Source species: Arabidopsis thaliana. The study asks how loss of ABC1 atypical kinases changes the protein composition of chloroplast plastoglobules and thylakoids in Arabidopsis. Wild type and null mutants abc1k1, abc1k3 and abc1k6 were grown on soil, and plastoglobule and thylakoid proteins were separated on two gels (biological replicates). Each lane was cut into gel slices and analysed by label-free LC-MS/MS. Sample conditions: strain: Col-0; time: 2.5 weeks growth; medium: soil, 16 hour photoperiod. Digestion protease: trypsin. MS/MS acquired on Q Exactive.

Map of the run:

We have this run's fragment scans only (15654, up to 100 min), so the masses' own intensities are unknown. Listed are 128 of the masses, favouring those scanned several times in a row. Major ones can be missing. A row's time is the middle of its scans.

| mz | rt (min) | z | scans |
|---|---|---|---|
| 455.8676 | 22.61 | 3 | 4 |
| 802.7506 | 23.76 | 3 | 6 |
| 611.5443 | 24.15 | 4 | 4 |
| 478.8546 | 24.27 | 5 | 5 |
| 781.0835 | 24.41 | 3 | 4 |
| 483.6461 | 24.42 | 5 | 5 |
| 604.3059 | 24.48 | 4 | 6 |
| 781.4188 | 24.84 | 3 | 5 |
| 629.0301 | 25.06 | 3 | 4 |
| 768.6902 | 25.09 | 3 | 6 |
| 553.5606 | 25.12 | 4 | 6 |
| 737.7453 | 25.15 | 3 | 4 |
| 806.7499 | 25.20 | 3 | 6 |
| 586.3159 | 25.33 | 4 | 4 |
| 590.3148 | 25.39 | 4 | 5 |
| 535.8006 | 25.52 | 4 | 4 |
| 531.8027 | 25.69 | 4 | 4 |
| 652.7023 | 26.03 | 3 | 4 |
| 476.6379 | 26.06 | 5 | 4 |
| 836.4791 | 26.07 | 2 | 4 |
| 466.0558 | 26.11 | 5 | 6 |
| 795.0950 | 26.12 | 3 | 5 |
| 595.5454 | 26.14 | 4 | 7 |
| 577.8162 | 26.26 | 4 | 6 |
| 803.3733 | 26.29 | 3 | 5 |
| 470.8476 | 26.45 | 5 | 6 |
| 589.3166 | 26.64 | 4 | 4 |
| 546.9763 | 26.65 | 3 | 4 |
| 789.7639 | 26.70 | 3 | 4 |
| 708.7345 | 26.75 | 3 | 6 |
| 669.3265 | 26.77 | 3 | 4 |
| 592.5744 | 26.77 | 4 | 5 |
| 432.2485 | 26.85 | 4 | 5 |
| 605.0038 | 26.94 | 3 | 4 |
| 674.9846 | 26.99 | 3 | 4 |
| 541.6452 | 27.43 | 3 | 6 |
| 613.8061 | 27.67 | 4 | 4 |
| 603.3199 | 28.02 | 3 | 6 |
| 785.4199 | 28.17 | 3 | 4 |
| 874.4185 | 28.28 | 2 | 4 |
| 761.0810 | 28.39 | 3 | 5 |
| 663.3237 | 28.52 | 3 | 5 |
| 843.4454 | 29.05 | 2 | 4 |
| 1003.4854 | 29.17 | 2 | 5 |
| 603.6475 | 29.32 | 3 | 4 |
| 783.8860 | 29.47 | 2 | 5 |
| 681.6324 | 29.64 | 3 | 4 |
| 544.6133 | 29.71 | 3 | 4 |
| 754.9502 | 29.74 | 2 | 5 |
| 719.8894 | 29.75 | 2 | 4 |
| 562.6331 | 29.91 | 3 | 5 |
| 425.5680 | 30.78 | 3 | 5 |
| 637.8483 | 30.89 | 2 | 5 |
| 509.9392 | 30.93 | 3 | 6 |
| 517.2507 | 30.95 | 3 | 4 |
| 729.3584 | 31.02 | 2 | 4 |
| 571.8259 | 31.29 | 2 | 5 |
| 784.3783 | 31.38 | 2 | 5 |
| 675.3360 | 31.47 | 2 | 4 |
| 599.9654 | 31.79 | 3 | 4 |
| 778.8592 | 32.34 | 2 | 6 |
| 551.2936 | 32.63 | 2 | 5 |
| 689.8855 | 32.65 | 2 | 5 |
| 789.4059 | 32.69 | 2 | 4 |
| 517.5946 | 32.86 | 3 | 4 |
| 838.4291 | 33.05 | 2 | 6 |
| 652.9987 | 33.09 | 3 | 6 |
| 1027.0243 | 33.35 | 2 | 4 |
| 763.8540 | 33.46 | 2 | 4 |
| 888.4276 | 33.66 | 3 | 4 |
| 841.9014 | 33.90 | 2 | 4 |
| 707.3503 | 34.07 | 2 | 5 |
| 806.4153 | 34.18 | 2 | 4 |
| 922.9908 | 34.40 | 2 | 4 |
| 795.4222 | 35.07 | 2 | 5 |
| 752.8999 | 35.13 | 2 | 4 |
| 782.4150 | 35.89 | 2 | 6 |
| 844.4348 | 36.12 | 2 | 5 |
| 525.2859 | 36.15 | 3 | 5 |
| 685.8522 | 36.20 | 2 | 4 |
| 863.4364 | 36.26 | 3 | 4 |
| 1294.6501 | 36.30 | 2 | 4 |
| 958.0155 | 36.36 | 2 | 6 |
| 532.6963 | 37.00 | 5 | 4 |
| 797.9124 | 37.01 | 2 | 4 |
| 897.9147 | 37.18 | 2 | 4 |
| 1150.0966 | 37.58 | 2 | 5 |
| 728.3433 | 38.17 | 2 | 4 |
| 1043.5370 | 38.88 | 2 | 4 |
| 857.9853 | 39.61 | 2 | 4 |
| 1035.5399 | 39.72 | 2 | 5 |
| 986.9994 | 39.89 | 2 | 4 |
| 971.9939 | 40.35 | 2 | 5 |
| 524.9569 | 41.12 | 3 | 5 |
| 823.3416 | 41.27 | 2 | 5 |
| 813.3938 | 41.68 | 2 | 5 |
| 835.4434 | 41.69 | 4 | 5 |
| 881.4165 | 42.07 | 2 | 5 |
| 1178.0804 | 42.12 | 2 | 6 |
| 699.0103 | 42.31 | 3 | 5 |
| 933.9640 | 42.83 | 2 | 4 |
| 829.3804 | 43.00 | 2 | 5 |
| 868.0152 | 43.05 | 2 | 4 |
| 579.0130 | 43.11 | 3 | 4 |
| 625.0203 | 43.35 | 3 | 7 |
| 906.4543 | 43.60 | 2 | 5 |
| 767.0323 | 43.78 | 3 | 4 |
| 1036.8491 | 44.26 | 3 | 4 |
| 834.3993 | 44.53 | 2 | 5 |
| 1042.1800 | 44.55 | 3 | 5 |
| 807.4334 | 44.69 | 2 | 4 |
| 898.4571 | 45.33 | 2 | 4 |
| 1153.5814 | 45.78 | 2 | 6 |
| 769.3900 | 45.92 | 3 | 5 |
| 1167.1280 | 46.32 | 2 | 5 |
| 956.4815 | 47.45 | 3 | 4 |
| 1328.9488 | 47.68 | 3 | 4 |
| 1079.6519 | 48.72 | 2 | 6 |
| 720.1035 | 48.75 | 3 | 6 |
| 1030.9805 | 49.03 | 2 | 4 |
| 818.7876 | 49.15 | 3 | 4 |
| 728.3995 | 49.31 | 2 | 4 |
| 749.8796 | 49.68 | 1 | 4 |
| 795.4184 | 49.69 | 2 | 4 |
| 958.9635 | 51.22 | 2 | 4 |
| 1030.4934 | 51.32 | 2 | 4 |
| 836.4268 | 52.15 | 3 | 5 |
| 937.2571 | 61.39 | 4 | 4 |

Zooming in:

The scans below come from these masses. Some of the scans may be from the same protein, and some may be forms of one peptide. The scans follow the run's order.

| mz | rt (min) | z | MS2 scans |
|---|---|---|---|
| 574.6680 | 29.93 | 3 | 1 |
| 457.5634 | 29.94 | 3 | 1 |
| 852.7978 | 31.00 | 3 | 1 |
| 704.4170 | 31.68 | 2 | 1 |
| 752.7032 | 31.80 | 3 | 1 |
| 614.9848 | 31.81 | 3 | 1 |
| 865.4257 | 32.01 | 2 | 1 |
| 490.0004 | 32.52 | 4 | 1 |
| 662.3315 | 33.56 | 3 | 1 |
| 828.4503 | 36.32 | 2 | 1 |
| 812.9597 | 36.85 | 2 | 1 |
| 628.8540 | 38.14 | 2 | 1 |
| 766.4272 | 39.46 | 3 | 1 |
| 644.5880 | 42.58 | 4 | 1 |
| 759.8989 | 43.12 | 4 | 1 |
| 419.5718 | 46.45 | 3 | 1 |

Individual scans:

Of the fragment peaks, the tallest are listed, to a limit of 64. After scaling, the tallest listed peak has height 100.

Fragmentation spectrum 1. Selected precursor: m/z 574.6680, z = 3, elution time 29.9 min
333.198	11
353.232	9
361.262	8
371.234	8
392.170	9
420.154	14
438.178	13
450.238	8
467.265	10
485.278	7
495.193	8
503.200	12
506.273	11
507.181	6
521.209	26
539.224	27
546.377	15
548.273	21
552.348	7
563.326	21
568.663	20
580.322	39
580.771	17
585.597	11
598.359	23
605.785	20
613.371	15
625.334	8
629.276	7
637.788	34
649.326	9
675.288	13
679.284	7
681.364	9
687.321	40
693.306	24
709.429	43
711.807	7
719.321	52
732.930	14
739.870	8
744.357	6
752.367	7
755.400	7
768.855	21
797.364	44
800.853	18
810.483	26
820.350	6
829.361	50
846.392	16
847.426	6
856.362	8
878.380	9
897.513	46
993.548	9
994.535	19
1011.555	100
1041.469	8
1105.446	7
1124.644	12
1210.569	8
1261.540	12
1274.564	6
Labelled peaks: 1011.56: y8 | 897.51: y7 | 709.43: y5 | 810.48: y6 | 598.36: b5 | 563.33: int YK[+57.0215]TL | 568.66: parent-H2O 3+ | 994.54: y8-NH3 | 732.93: y12 2+ | 1124.64: y9 | 506.27: y8 2+ | 467.27: b4-H2O | 993.55: y8-H2O | 371.23: b3 | 450.24: int TYK[+57.0215] | 485.28: b4
Likeliest peptide: EKLNLINSTYK[+57.0215]TLK
Est. probability: 60%
Other possibilities: EKLNLINSTYKTLK[+57.0215] (prob. 10%)
From: ATP synthase subunit b, chloroplastic (atpF, P56759), if the peptide is right

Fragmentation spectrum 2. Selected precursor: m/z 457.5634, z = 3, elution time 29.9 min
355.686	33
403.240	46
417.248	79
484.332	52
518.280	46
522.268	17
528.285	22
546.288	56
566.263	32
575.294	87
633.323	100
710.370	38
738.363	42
Labelled peaks: 633.32: y5 | 575.29: b5 | 417.25: y3 | 546.29: y4 | 403.24: b3 | 518.28: b4 | 738.36: b6 | 710.37: a6 | 528.29: y4-H2O
Likeliest peptide: FRVN[+0.9840]GYSEIER
Est. probability: 95%
From: ATP synthase subunit b, chloroplastic (atpF, P56759)

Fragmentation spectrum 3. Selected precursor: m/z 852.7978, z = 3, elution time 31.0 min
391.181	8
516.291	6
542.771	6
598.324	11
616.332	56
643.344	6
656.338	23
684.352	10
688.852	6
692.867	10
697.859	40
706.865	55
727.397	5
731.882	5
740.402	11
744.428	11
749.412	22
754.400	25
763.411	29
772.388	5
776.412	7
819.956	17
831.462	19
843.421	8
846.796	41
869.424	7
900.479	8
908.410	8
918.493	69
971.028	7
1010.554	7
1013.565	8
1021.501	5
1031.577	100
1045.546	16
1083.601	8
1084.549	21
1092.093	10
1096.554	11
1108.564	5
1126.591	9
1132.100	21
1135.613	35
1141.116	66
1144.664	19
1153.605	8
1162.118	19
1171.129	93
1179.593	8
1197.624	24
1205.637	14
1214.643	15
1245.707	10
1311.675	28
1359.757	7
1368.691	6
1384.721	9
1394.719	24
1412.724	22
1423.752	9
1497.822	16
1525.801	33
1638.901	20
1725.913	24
Labelled peaks: none
Likeliest peptide: unassigned

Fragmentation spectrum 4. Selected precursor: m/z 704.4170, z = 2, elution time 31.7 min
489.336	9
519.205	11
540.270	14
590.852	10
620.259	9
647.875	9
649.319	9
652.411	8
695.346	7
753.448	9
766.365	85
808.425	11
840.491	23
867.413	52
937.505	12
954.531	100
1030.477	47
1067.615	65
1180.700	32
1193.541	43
Labelled peaks: 954.53: y8 | 1067.62: y9 | 1180.70: y10 | 840.49: y7 | 937.51: y8-NH3 | 590.85: y10 2+ | 753.45: y6 | 647.88: y11 2+ | 489.34: y4 | 652.41: y5
Likeliest peptide: LNLINSTYKTLK
Est. probability: 99%
From: ATP synthase subunit b, chloroplastic (atpF, P56759)

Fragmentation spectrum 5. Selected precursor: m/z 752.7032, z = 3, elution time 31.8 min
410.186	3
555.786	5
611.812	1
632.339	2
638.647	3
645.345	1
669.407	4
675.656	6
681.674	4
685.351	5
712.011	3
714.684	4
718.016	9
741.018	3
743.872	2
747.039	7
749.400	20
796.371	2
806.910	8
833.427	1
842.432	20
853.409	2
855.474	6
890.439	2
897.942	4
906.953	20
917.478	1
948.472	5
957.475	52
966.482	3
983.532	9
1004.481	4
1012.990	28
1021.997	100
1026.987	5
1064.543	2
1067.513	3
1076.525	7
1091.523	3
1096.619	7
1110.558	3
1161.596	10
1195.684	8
Labelled peaks: 1022.00: y17 2+ | 957.48: y16 2+ | 1012.99: y17-H2O 2+ | 749.40: y12 2+ | 906.95: y15 2+ | 842.43: y14 2+ | 806.91: y13 2+ | 747.04: parent-NH3 3+ | 948.47: y16-H2O 2+ | 685.35: y11 2+ | 897.94: y15-H2O 2+ | 853.41: y7 | 611.81: y10 2+ | 833.43: y14-H2O 2+
Likeliest peptide: NVETEADKFRVNGYSEIER
Est. probability: 99%
From: ATP synthase subunit b, chloroplastic (atpF, P56759)

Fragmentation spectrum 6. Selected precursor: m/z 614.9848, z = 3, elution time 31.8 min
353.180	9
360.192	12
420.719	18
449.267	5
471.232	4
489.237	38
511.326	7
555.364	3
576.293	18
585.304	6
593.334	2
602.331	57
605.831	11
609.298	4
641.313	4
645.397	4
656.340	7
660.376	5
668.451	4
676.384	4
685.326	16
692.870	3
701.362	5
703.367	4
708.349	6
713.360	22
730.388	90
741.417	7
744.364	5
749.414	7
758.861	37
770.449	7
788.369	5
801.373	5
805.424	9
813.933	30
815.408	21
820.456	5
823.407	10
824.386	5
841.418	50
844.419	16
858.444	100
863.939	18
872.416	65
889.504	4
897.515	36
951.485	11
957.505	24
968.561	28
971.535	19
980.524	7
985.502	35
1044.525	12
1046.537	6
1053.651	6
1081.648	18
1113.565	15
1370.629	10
Labelled peaks: 858.44: y7 | 730.39: y6 | 872.42: b8 | 602.33: y5 | 841.42: y7-NH3 | 489.24: y4 | 985.50: b9 | 813.93: y14 2+ | 957.51: a9 | 713.36: y6-NH3 | 971.54: y8 | 420.72: y7-H2O 2+ | 844.42: a8 | 1113.57: b10 | 360.19: y3 | 805.42: y14-NH3 2+ | 749.41: y13 2+ | 585.30: y5-NH3 | 801.37: b7 | 744.36: b6 | 471.23: y4-H2O | 609.30: parent-NH3 3+ | 692.87: y12 2+
Likeliest peptide: SEELREGAIQQLENAR
Est. probability: 99%
From: ATP synthase subunit b, chloroplastic (atpF, P56759)

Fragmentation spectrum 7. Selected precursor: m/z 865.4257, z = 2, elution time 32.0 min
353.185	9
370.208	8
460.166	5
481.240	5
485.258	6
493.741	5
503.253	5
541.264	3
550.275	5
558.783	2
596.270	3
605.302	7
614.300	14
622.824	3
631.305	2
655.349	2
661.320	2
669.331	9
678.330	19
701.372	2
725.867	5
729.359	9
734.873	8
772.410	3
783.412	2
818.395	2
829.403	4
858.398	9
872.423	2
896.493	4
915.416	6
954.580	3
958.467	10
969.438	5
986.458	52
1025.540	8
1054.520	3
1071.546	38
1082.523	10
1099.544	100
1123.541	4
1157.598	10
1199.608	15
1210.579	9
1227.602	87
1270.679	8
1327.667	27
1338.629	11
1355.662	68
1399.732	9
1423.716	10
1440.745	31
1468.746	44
Labelled peaks: 1099.54: b10 | 1227.60: b11 | 1355.66: b12 | 986.46: b9 | 1468.75: b13 | 1071.55: a10 | 1440.75: a13 | 1327.67: a12 | 678.33: b12 2+ | 1199.61: a11 | 614.30: b11 2+ | 1338.63: b12-NH3 | 1157.60: y10 | 958.47: a9 | 1082.52: b10-NH3 | 729.36: b6 | 1399.73: y12 | 669.33: b12-H2O 2+ | 1210.58: b11-NH3 | 858.40: b7 | 734.87: b13 2+ | 370.21: int IQQ | 1270.68: y11 | 605.30: b11-H2O 2+ | 915.42: b8 | 460.17: b4 | 503.25: y4 | 969.44: b9-NH3 | 725.87: b13-H2O 2+ | 550.28: b10 2+ | 541.26: b10-H2O 2+ | 631.31: y5
Likeliest peptide: NSEELREGAIQQLEN
Est. probability: 99%
From: ATP synthase subunit b, chloroplastic (atpF, P56759)

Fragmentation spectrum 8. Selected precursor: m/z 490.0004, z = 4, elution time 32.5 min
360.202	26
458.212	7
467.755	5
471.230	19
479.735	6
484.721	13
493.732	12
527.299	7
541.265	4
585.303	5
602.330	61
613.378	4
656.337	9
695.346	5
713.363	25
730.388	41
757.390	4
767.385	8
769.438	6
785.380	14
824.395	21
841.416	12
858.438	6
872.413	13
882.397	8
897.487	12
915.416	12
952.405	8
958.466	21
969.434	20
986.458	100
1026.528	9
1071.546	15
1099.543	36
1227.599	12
Against scan 6, this peptide measures about 114.04 Da heavier. Recurring here: scan 6's y3, y5, y6 and y7. Moved by the same mass: scan 6's b7 to 915.42 (b8 here), b8 to 986.46 (b9 here), b9 to 1099.54 (b10 here), b10 to 1227.60 (b11 here).
Labelled peaks: 986.46: b9 | 602.33: y5 | 730.39: y6 | 1099.54: b10 | 360.20: y3 | 713.36: y6-NH3 | 958.47: a9 | 969.43: b9-NH3 | 471.23: y4-H2O | 1071.55: a10 | 484.72: b9-H2O 2+ | 1227.60: b11 | 841.42: y7-NH3 | 493.73: b9 2+ | 915.42: b8 | 458.21: b8 2+ | 858.44: y7 | 585.30: y5-NH3 | 541.27: b10-H2O 2+
Likeliest peptide: NSEELREGAIQQLENAR
Est. probability: 90%
From: ATP synthase subunit b, chloroplastic (atpF, P56759)

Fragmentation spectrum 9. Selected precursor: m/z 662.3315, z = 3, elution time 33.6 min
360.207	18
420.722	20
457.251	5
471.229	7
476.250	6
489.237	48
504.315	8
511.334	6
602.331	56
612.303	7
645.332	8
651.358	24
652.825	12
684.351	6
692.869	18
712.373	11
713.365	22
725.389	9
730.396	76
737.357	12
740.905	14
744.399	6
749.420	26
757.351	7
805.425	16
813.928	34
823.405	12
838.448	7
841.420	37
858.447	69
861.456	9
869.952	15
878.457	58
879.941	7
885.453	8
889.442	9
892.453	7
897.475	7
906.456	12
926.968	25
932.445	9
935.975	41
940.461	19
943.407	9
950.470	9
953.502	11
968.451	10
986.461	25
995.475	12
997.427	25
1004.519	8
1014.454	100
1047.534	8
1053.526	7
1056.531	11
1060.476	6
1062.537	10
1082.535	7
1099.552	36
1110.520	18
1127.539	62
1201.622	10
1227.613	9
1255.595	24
Relative to scan 8, this peptide measures about 28.00 Da heavier. The peaks in common include that scan's y5, y6 and y7. Shifted by that mass: scan 8's b8 to 943.41, b9 to 1014.45, b10 to 1127.54, b11 to 1255.60.
Labelled peaks: 1014.45: b9 | 730.40: y6 | 858.45: y7 | 1127.54: b10 | 878.46: y15 2+ | 602.33: y5 | 489.24: y4 | 935.98: y16 2+ | 841.42: y7-NH3 | 813.93: y14 2+ | 749.42: y13 2+ | 997.43: b9-NH3 | 926.97: y16-H2O 2+ | 986.46: a9 | 1255.60: b11 | 713.37: y6-NH3 | 420.72: y7-H2O 2+ | 692.87: y12 2+ | 1110.52: b10-NH3 | 805.43: y14-NH3 2+ | 869.95: y15-NH3 2+ | 740.91: y13-NH3 2+ | 953.50: y8-H2O | 712.37: y6-H2O | 943.41: b8 | 471.23: y4-H2O | 757.35: b6 | 684.35: y12-NH3 2+
Likeliest peptide: NS[+27.9949]EELREGAIQQLENAR
Est. probability: 90%
From: ATP synthase subunit b, chloroplastic (atpF, P56759)

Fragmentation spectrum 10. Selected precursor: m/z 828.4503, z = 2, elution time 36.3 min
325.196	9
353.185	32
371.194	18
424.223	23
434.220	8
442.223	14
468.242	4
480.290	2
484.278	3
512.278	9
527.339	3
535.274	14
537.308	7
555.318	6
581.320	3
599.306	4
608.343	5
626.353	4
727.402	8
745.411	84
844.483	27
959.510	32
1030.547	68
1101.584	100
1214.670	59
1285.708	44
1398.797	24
Labelled peaks: 1101.58: y11 | 745.41: y7 | 1030.55: y10 | 1214.67: y12 | 1285.71: y13 | 353.19: b3-H2O | 959.51: y9 | 844.48: y8 | 1398.80: y14 | 424.22: b4-H2O | 371.19: b3 | 535.27: y5 | 512.28: int PLTAE | 727.40: y7-H2O | 537.31: b5-H2O | 555.32: b5 | 608.34: b6-H2O | 599.31: int PLTAES | 626.35: b6
Likeliest peptide: EQLALAADVPLTAESK
Est. probability: 99%
From: Acyl carrier protein 4, chloroplastic (ACP4, Q9SW21)

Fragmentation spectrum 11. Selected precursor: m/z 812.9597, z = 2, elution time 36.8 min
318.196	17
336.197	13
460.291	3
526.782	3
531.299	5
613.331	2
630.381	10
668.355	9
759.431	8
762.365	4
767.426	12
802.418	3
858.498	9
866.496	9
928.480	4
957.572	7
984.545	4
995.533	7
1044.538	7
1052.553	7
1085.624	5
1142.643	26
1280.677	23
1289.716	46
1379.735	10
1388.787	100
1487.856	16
Labelled peaks: 1388.79: y13 | 1289.72: y12 | 1142.64: y11 | 1280.68: b12 | 318.20: b3-H2O | 1487.86: y14 | 767.43: b7 | 1379.74: b13 | 630.38: y6 | 858.50: y8 | 866.50: b8 | 668.36: b6 | 759.43: y7 | 957.57: y9 | 1052.55: b10 | 995.53: b9 | 1085.62: y10 | 526.78: b10 2+
Likeliest peptide: HVVFGQVVEGLDVVK
Est. probability: 99%
From: Peptidyl-prolyl cis-trans isomerase CYP19-2 (CYP19-2, Q9SKQ0) (or a close relative)

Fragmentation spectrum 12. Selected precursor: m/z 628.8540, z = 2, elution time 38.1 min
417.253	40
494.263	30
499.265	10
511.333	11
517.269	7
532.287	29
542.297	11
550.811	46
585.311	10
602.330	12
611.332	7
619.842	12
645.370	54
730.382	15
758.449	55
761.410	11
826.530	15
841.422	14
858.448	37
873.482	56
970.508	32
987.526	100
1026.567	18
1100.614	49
Labelled peaks: 987.53: y8 | 873.48: y7 | 758.45: y6 | 645.37: y5 | 1100.61: y9 | 550.81: y9 2+ | 417.25: y3 | 970.51: y8-NH3 | 494.26: y8 2+ | 532.29: y4 | 619.84: parent-H2O 2+ | 542.30: y9-NH3 2+ | 499.27: int LDNR
Likeliest peptide: GVLNDLLDNRK
Est. probability: 99%
From: ATP synthase subunit b, chloroplastic (atpF, P56759)

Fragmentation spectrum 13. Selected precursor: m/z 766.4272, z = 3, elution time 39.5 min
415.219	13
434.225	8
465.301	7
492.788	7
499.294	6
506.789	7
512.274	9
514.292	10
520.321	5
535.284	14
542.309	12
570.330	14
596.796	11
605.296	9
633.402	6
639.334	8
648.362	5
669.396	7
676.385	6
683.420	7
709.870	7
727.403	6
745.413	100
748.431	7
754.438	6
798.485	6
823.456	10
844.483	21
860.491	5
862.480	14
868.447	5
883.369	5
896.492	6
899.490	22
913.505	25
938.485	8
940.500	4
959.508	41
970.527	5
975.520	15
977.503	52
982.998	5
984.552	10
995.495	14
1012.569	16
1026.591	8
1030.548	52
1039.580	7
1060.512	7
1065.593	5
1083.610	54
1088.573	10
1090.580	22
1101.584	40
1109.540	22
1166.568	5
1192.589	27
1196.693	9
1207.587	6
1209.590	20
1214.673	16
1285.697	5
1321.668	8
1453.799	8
Against scan 10, the neutral mass is about 641.37 Da heavier. Recurring here: that scan's y7, y8, y9, y10, y11, y12 and y13. Shifted by that mass: that scan's b3 to 1012.57 (b9 here), b5 to 1196.69 (b11 here).
Labelled peaks: 745.41: y7 | 1083.61: b10 | 1030.55: y10 | 959.51: y9 | 1101.58: y11 | 899.49: b8 | 844.48: y8 | 1012.57: b9 | 1214.67: y12 | 415.22: b4 | 542.31: b10 2+ | 514.29: b5 | 1196.69: b11 | 512.27: int PLTAE | 1453.80: b14 | 434.23: y4 | 506.79: b9 2+ | 499.29: int KEQL | 727.40: b14 2+ | 1285.70: y13 | 1065.59: b10-H2O | 648.36: y6
Likeliest peptide: VSDIVKEQLALAADVPLTAESK
Est. probability: 99%
From: Acyl carrier protein 4, chloroplastic (ACP4, Q9SW21)

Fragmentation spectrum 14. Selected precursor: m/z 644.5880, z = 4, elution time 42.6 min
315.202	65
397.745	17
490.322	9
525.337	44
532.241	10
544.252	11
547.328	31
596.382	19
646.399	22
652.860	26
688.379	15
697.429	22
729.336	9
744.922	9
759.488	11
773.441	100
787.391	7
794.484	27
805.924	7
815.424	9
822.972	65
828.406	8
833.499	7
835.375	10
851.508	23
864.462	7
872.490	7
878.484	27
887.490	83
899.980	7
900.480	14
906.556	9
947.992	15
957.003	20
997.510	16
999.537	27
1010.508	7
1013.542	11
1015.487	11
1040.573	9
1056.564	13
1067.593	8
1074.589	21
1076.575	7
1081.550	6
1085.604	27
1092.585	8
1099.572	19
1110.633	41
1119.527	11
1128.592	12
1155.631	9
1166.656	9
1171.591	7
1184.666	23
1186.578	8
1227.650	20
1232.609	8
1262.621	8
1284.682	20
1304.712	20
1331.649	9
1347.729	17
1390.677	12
Labelled peaks: 315.20: y3 | 525.34: y5 | 1085.60: y11 | 794.48: y8 | 1184.67: y12 | 851.51: y9 | 697.43: y7 | 957.00: y19 2+ | 596.38: y6 | 1347.73: y13 | 397.75: y8 2+ | 947.99: y19-H2O 2+ | 900.48: y18 2+ 13C | 1013.54: y20 2+ | 532.24: b5-H2O | 1166.66: y12-H2O | 1067.59: y11-H2O | 1092.59: y22 2+ | 833.50: y9-H2O | 864.46: y17 2+ | 805.92: y16-H2O 2+ | 899.98: y18 2+
Likeliest peptide: DIYSALNAVSGHYVSFGPTAPIPAK
Est. probability: 99%
From: Photosystem II repair protein PSB27-H1, chloroplastic (PSB27-1, Q9LR64)

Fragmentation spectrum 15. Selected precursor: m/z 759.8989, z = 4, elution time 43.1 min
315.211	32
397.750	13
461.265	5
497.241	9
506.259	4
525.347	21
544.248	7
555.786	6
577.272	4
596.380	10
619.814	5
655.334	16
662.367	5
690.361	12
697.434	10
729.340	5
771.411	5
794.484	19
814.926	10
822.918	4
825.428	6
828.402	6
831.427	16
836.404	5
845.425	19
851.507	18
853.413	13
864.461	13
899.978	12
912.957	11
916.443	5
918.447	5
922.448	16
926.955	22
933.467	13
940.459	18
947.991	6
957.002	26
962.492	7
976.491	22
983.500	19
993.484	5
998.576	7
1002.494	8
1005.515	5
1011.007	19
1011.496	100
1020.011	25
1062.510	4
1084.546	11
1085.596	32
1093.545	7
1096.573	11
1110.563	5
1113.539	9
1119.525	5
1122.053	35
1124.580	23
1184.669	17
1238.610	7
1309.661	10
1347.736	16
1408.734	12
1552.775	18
Compared with scan 14, the neutral mass is about 461.24 Da heavier. Shared peaks include scan 14's y8 2+, y9, y11, y12, y13, y17 2+, y18 2+ and y19 2+.
Labelled peaks: 1011.50: b9 | 1122.05: b21 2+ | 1085.60: y11 | 957.00: y19 2+ | 1020.01: b19 2+ | 1124.58: b10 | 976.49: b18 2+ | 926.96: b17 2+ | 525.35: y5 | 983.50: a9 | 845.43: b16 2+ | 794.48: y8 | 1011.01: b19-H2O 2+ | 851.51: y9 | 940.46: b8 | 1552.78: b15 | 1184.67: y12 | 655.33: b12 2+ | 922.45: b8-H2O | 1347.74: y13 | 397.75: y8 2+ | 864.46: y17 2+ | 853.41: b7 | 1408.73: b13 | 899.98: y18 2+ | 690.36: b6 | 1084.55: b20-H2O 2+ | 1309.66: b12 | 814.93: y16 2+ | 697.43: y7 | 596.38: y6 | 497.24: b9-H2O 2+ | 1113.54: b21-NH3 2+ | 1093.55: b20 2+ | 1238.61: b11 | 998.58: y10 | 947.99: y19-H2O 2+ | 825.43: a7 | 619.81: b11 2+ | 771.41: y15 2+ | 836.40: b7-NH3 | 993.48: b9-H2O | 918.45: b17-NH3 2+ | 662.37: a6 | 577.27: b5 | 506.26: b9 2+
Likeliest peptide: ASFRDIYSALNAVSGHYVSFGPTAPIPAK
Est. probability: 99%
From: Photosystem II repair protein PSB27-H1, chloroplastic (PSB27-1, Q9LR64)

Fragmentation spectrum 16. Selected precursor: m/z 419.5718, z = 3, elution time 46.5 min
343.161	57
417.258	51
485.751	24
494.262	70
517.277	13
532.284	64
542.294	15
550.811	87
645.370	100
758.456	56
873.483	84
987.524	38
The same neutral mass as scan 12, at another charge, but 8 min later. Shared peaks include scan 12's y3, y4, y5, y6, y7, y8, y8 2+ and y9 2+.
Labelled peaks: 645.37: y5 | 550.81: y9 2+ | 873.48: y7 | 494.26: y8 2+ | 532.28: y4 | 343.16: int LND | 758.46: y6 | 417.26: y3 | 987.52: y8 | 485.75: y8-NH3 2+ | 542.29: y9-NH3 2+
Likeliest peptide: GVLNDLLDNRK
Est. probability: 99%
From: ATP synthase subunit b, chloroplastic (atpF, P56759)

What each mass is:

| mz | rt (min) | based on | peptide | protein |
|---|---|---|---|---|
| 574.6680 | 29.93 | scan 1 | EKLNLINSTYK[+57.0215]TLK (uncertain) | atpF, if the peptide is right |
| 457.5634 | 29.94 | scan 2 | FRVN[+0.9840]GYSEIER | atpF |
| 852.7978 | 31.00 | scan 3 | no label | - |
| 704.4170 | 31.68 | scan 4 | LNLINSTYKTLK | atpF |
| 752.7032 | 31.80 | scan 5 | NVETEADKFRVNGYSEIER | atpF |
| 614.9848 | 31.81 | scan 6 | SEELREGAIQQLENAR | atpF |
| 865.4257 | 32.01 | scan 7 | NSEELREGAIQQLEN | atpF |
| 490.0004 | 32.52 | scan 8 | NSEELREGAIQQLENAR | atpF |
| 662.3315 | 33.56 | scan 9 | NS[+27.9949]EELREGAIQQLENAR | atpF |
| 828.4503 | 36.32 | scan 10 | EQLALAADVPLTAESK | ACP4 |
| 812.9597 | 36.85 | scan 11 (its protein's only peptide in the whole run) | HVVFGQVVEGLDVVK | CYP19-2 (or a close relative) (rests on one peptide) |
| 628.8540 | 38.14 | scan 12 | GVLNDLLDNRK | atpF |
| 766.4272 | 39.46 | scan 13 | VSDIVKEQLALAADVPLTAESK | ACP4 |
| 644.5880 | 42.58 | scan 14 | DIYSALNAVSGHYVSFGPTAPIPAK | PSB27-1 |
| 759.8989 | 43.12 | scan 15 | ASFRDIYSALNAVSGHYVSFGPTAPIPAK | PSB27-1 |
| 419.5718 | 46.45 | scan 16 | GVLNDLLDNRK | atpF |

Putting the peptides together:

- Scans 2, 4, 5, 6, 7, 8, 9, 12 and 16: 7 peptides of ATP synthase subunit b, chloroplastic (atpF, P56759). These scans cover residues 47-57, 66-82, 87-105 and 108-119 of its 184 residues. Scan 1 may belong here too.
- Scans 10 and 13: 2 peptides of Acyl carrier protein 4, chloroplastic (ACP4, Q9SW21). These scans cover residues 59-80 of its 137 residues.
- Scans 14 and 15: 2 peptides of Photosystem II repair protein PSB27-H1, chloroplastic (PSB27-1, Q9LR64). These scans cover residues 126-154 of its 174 residues.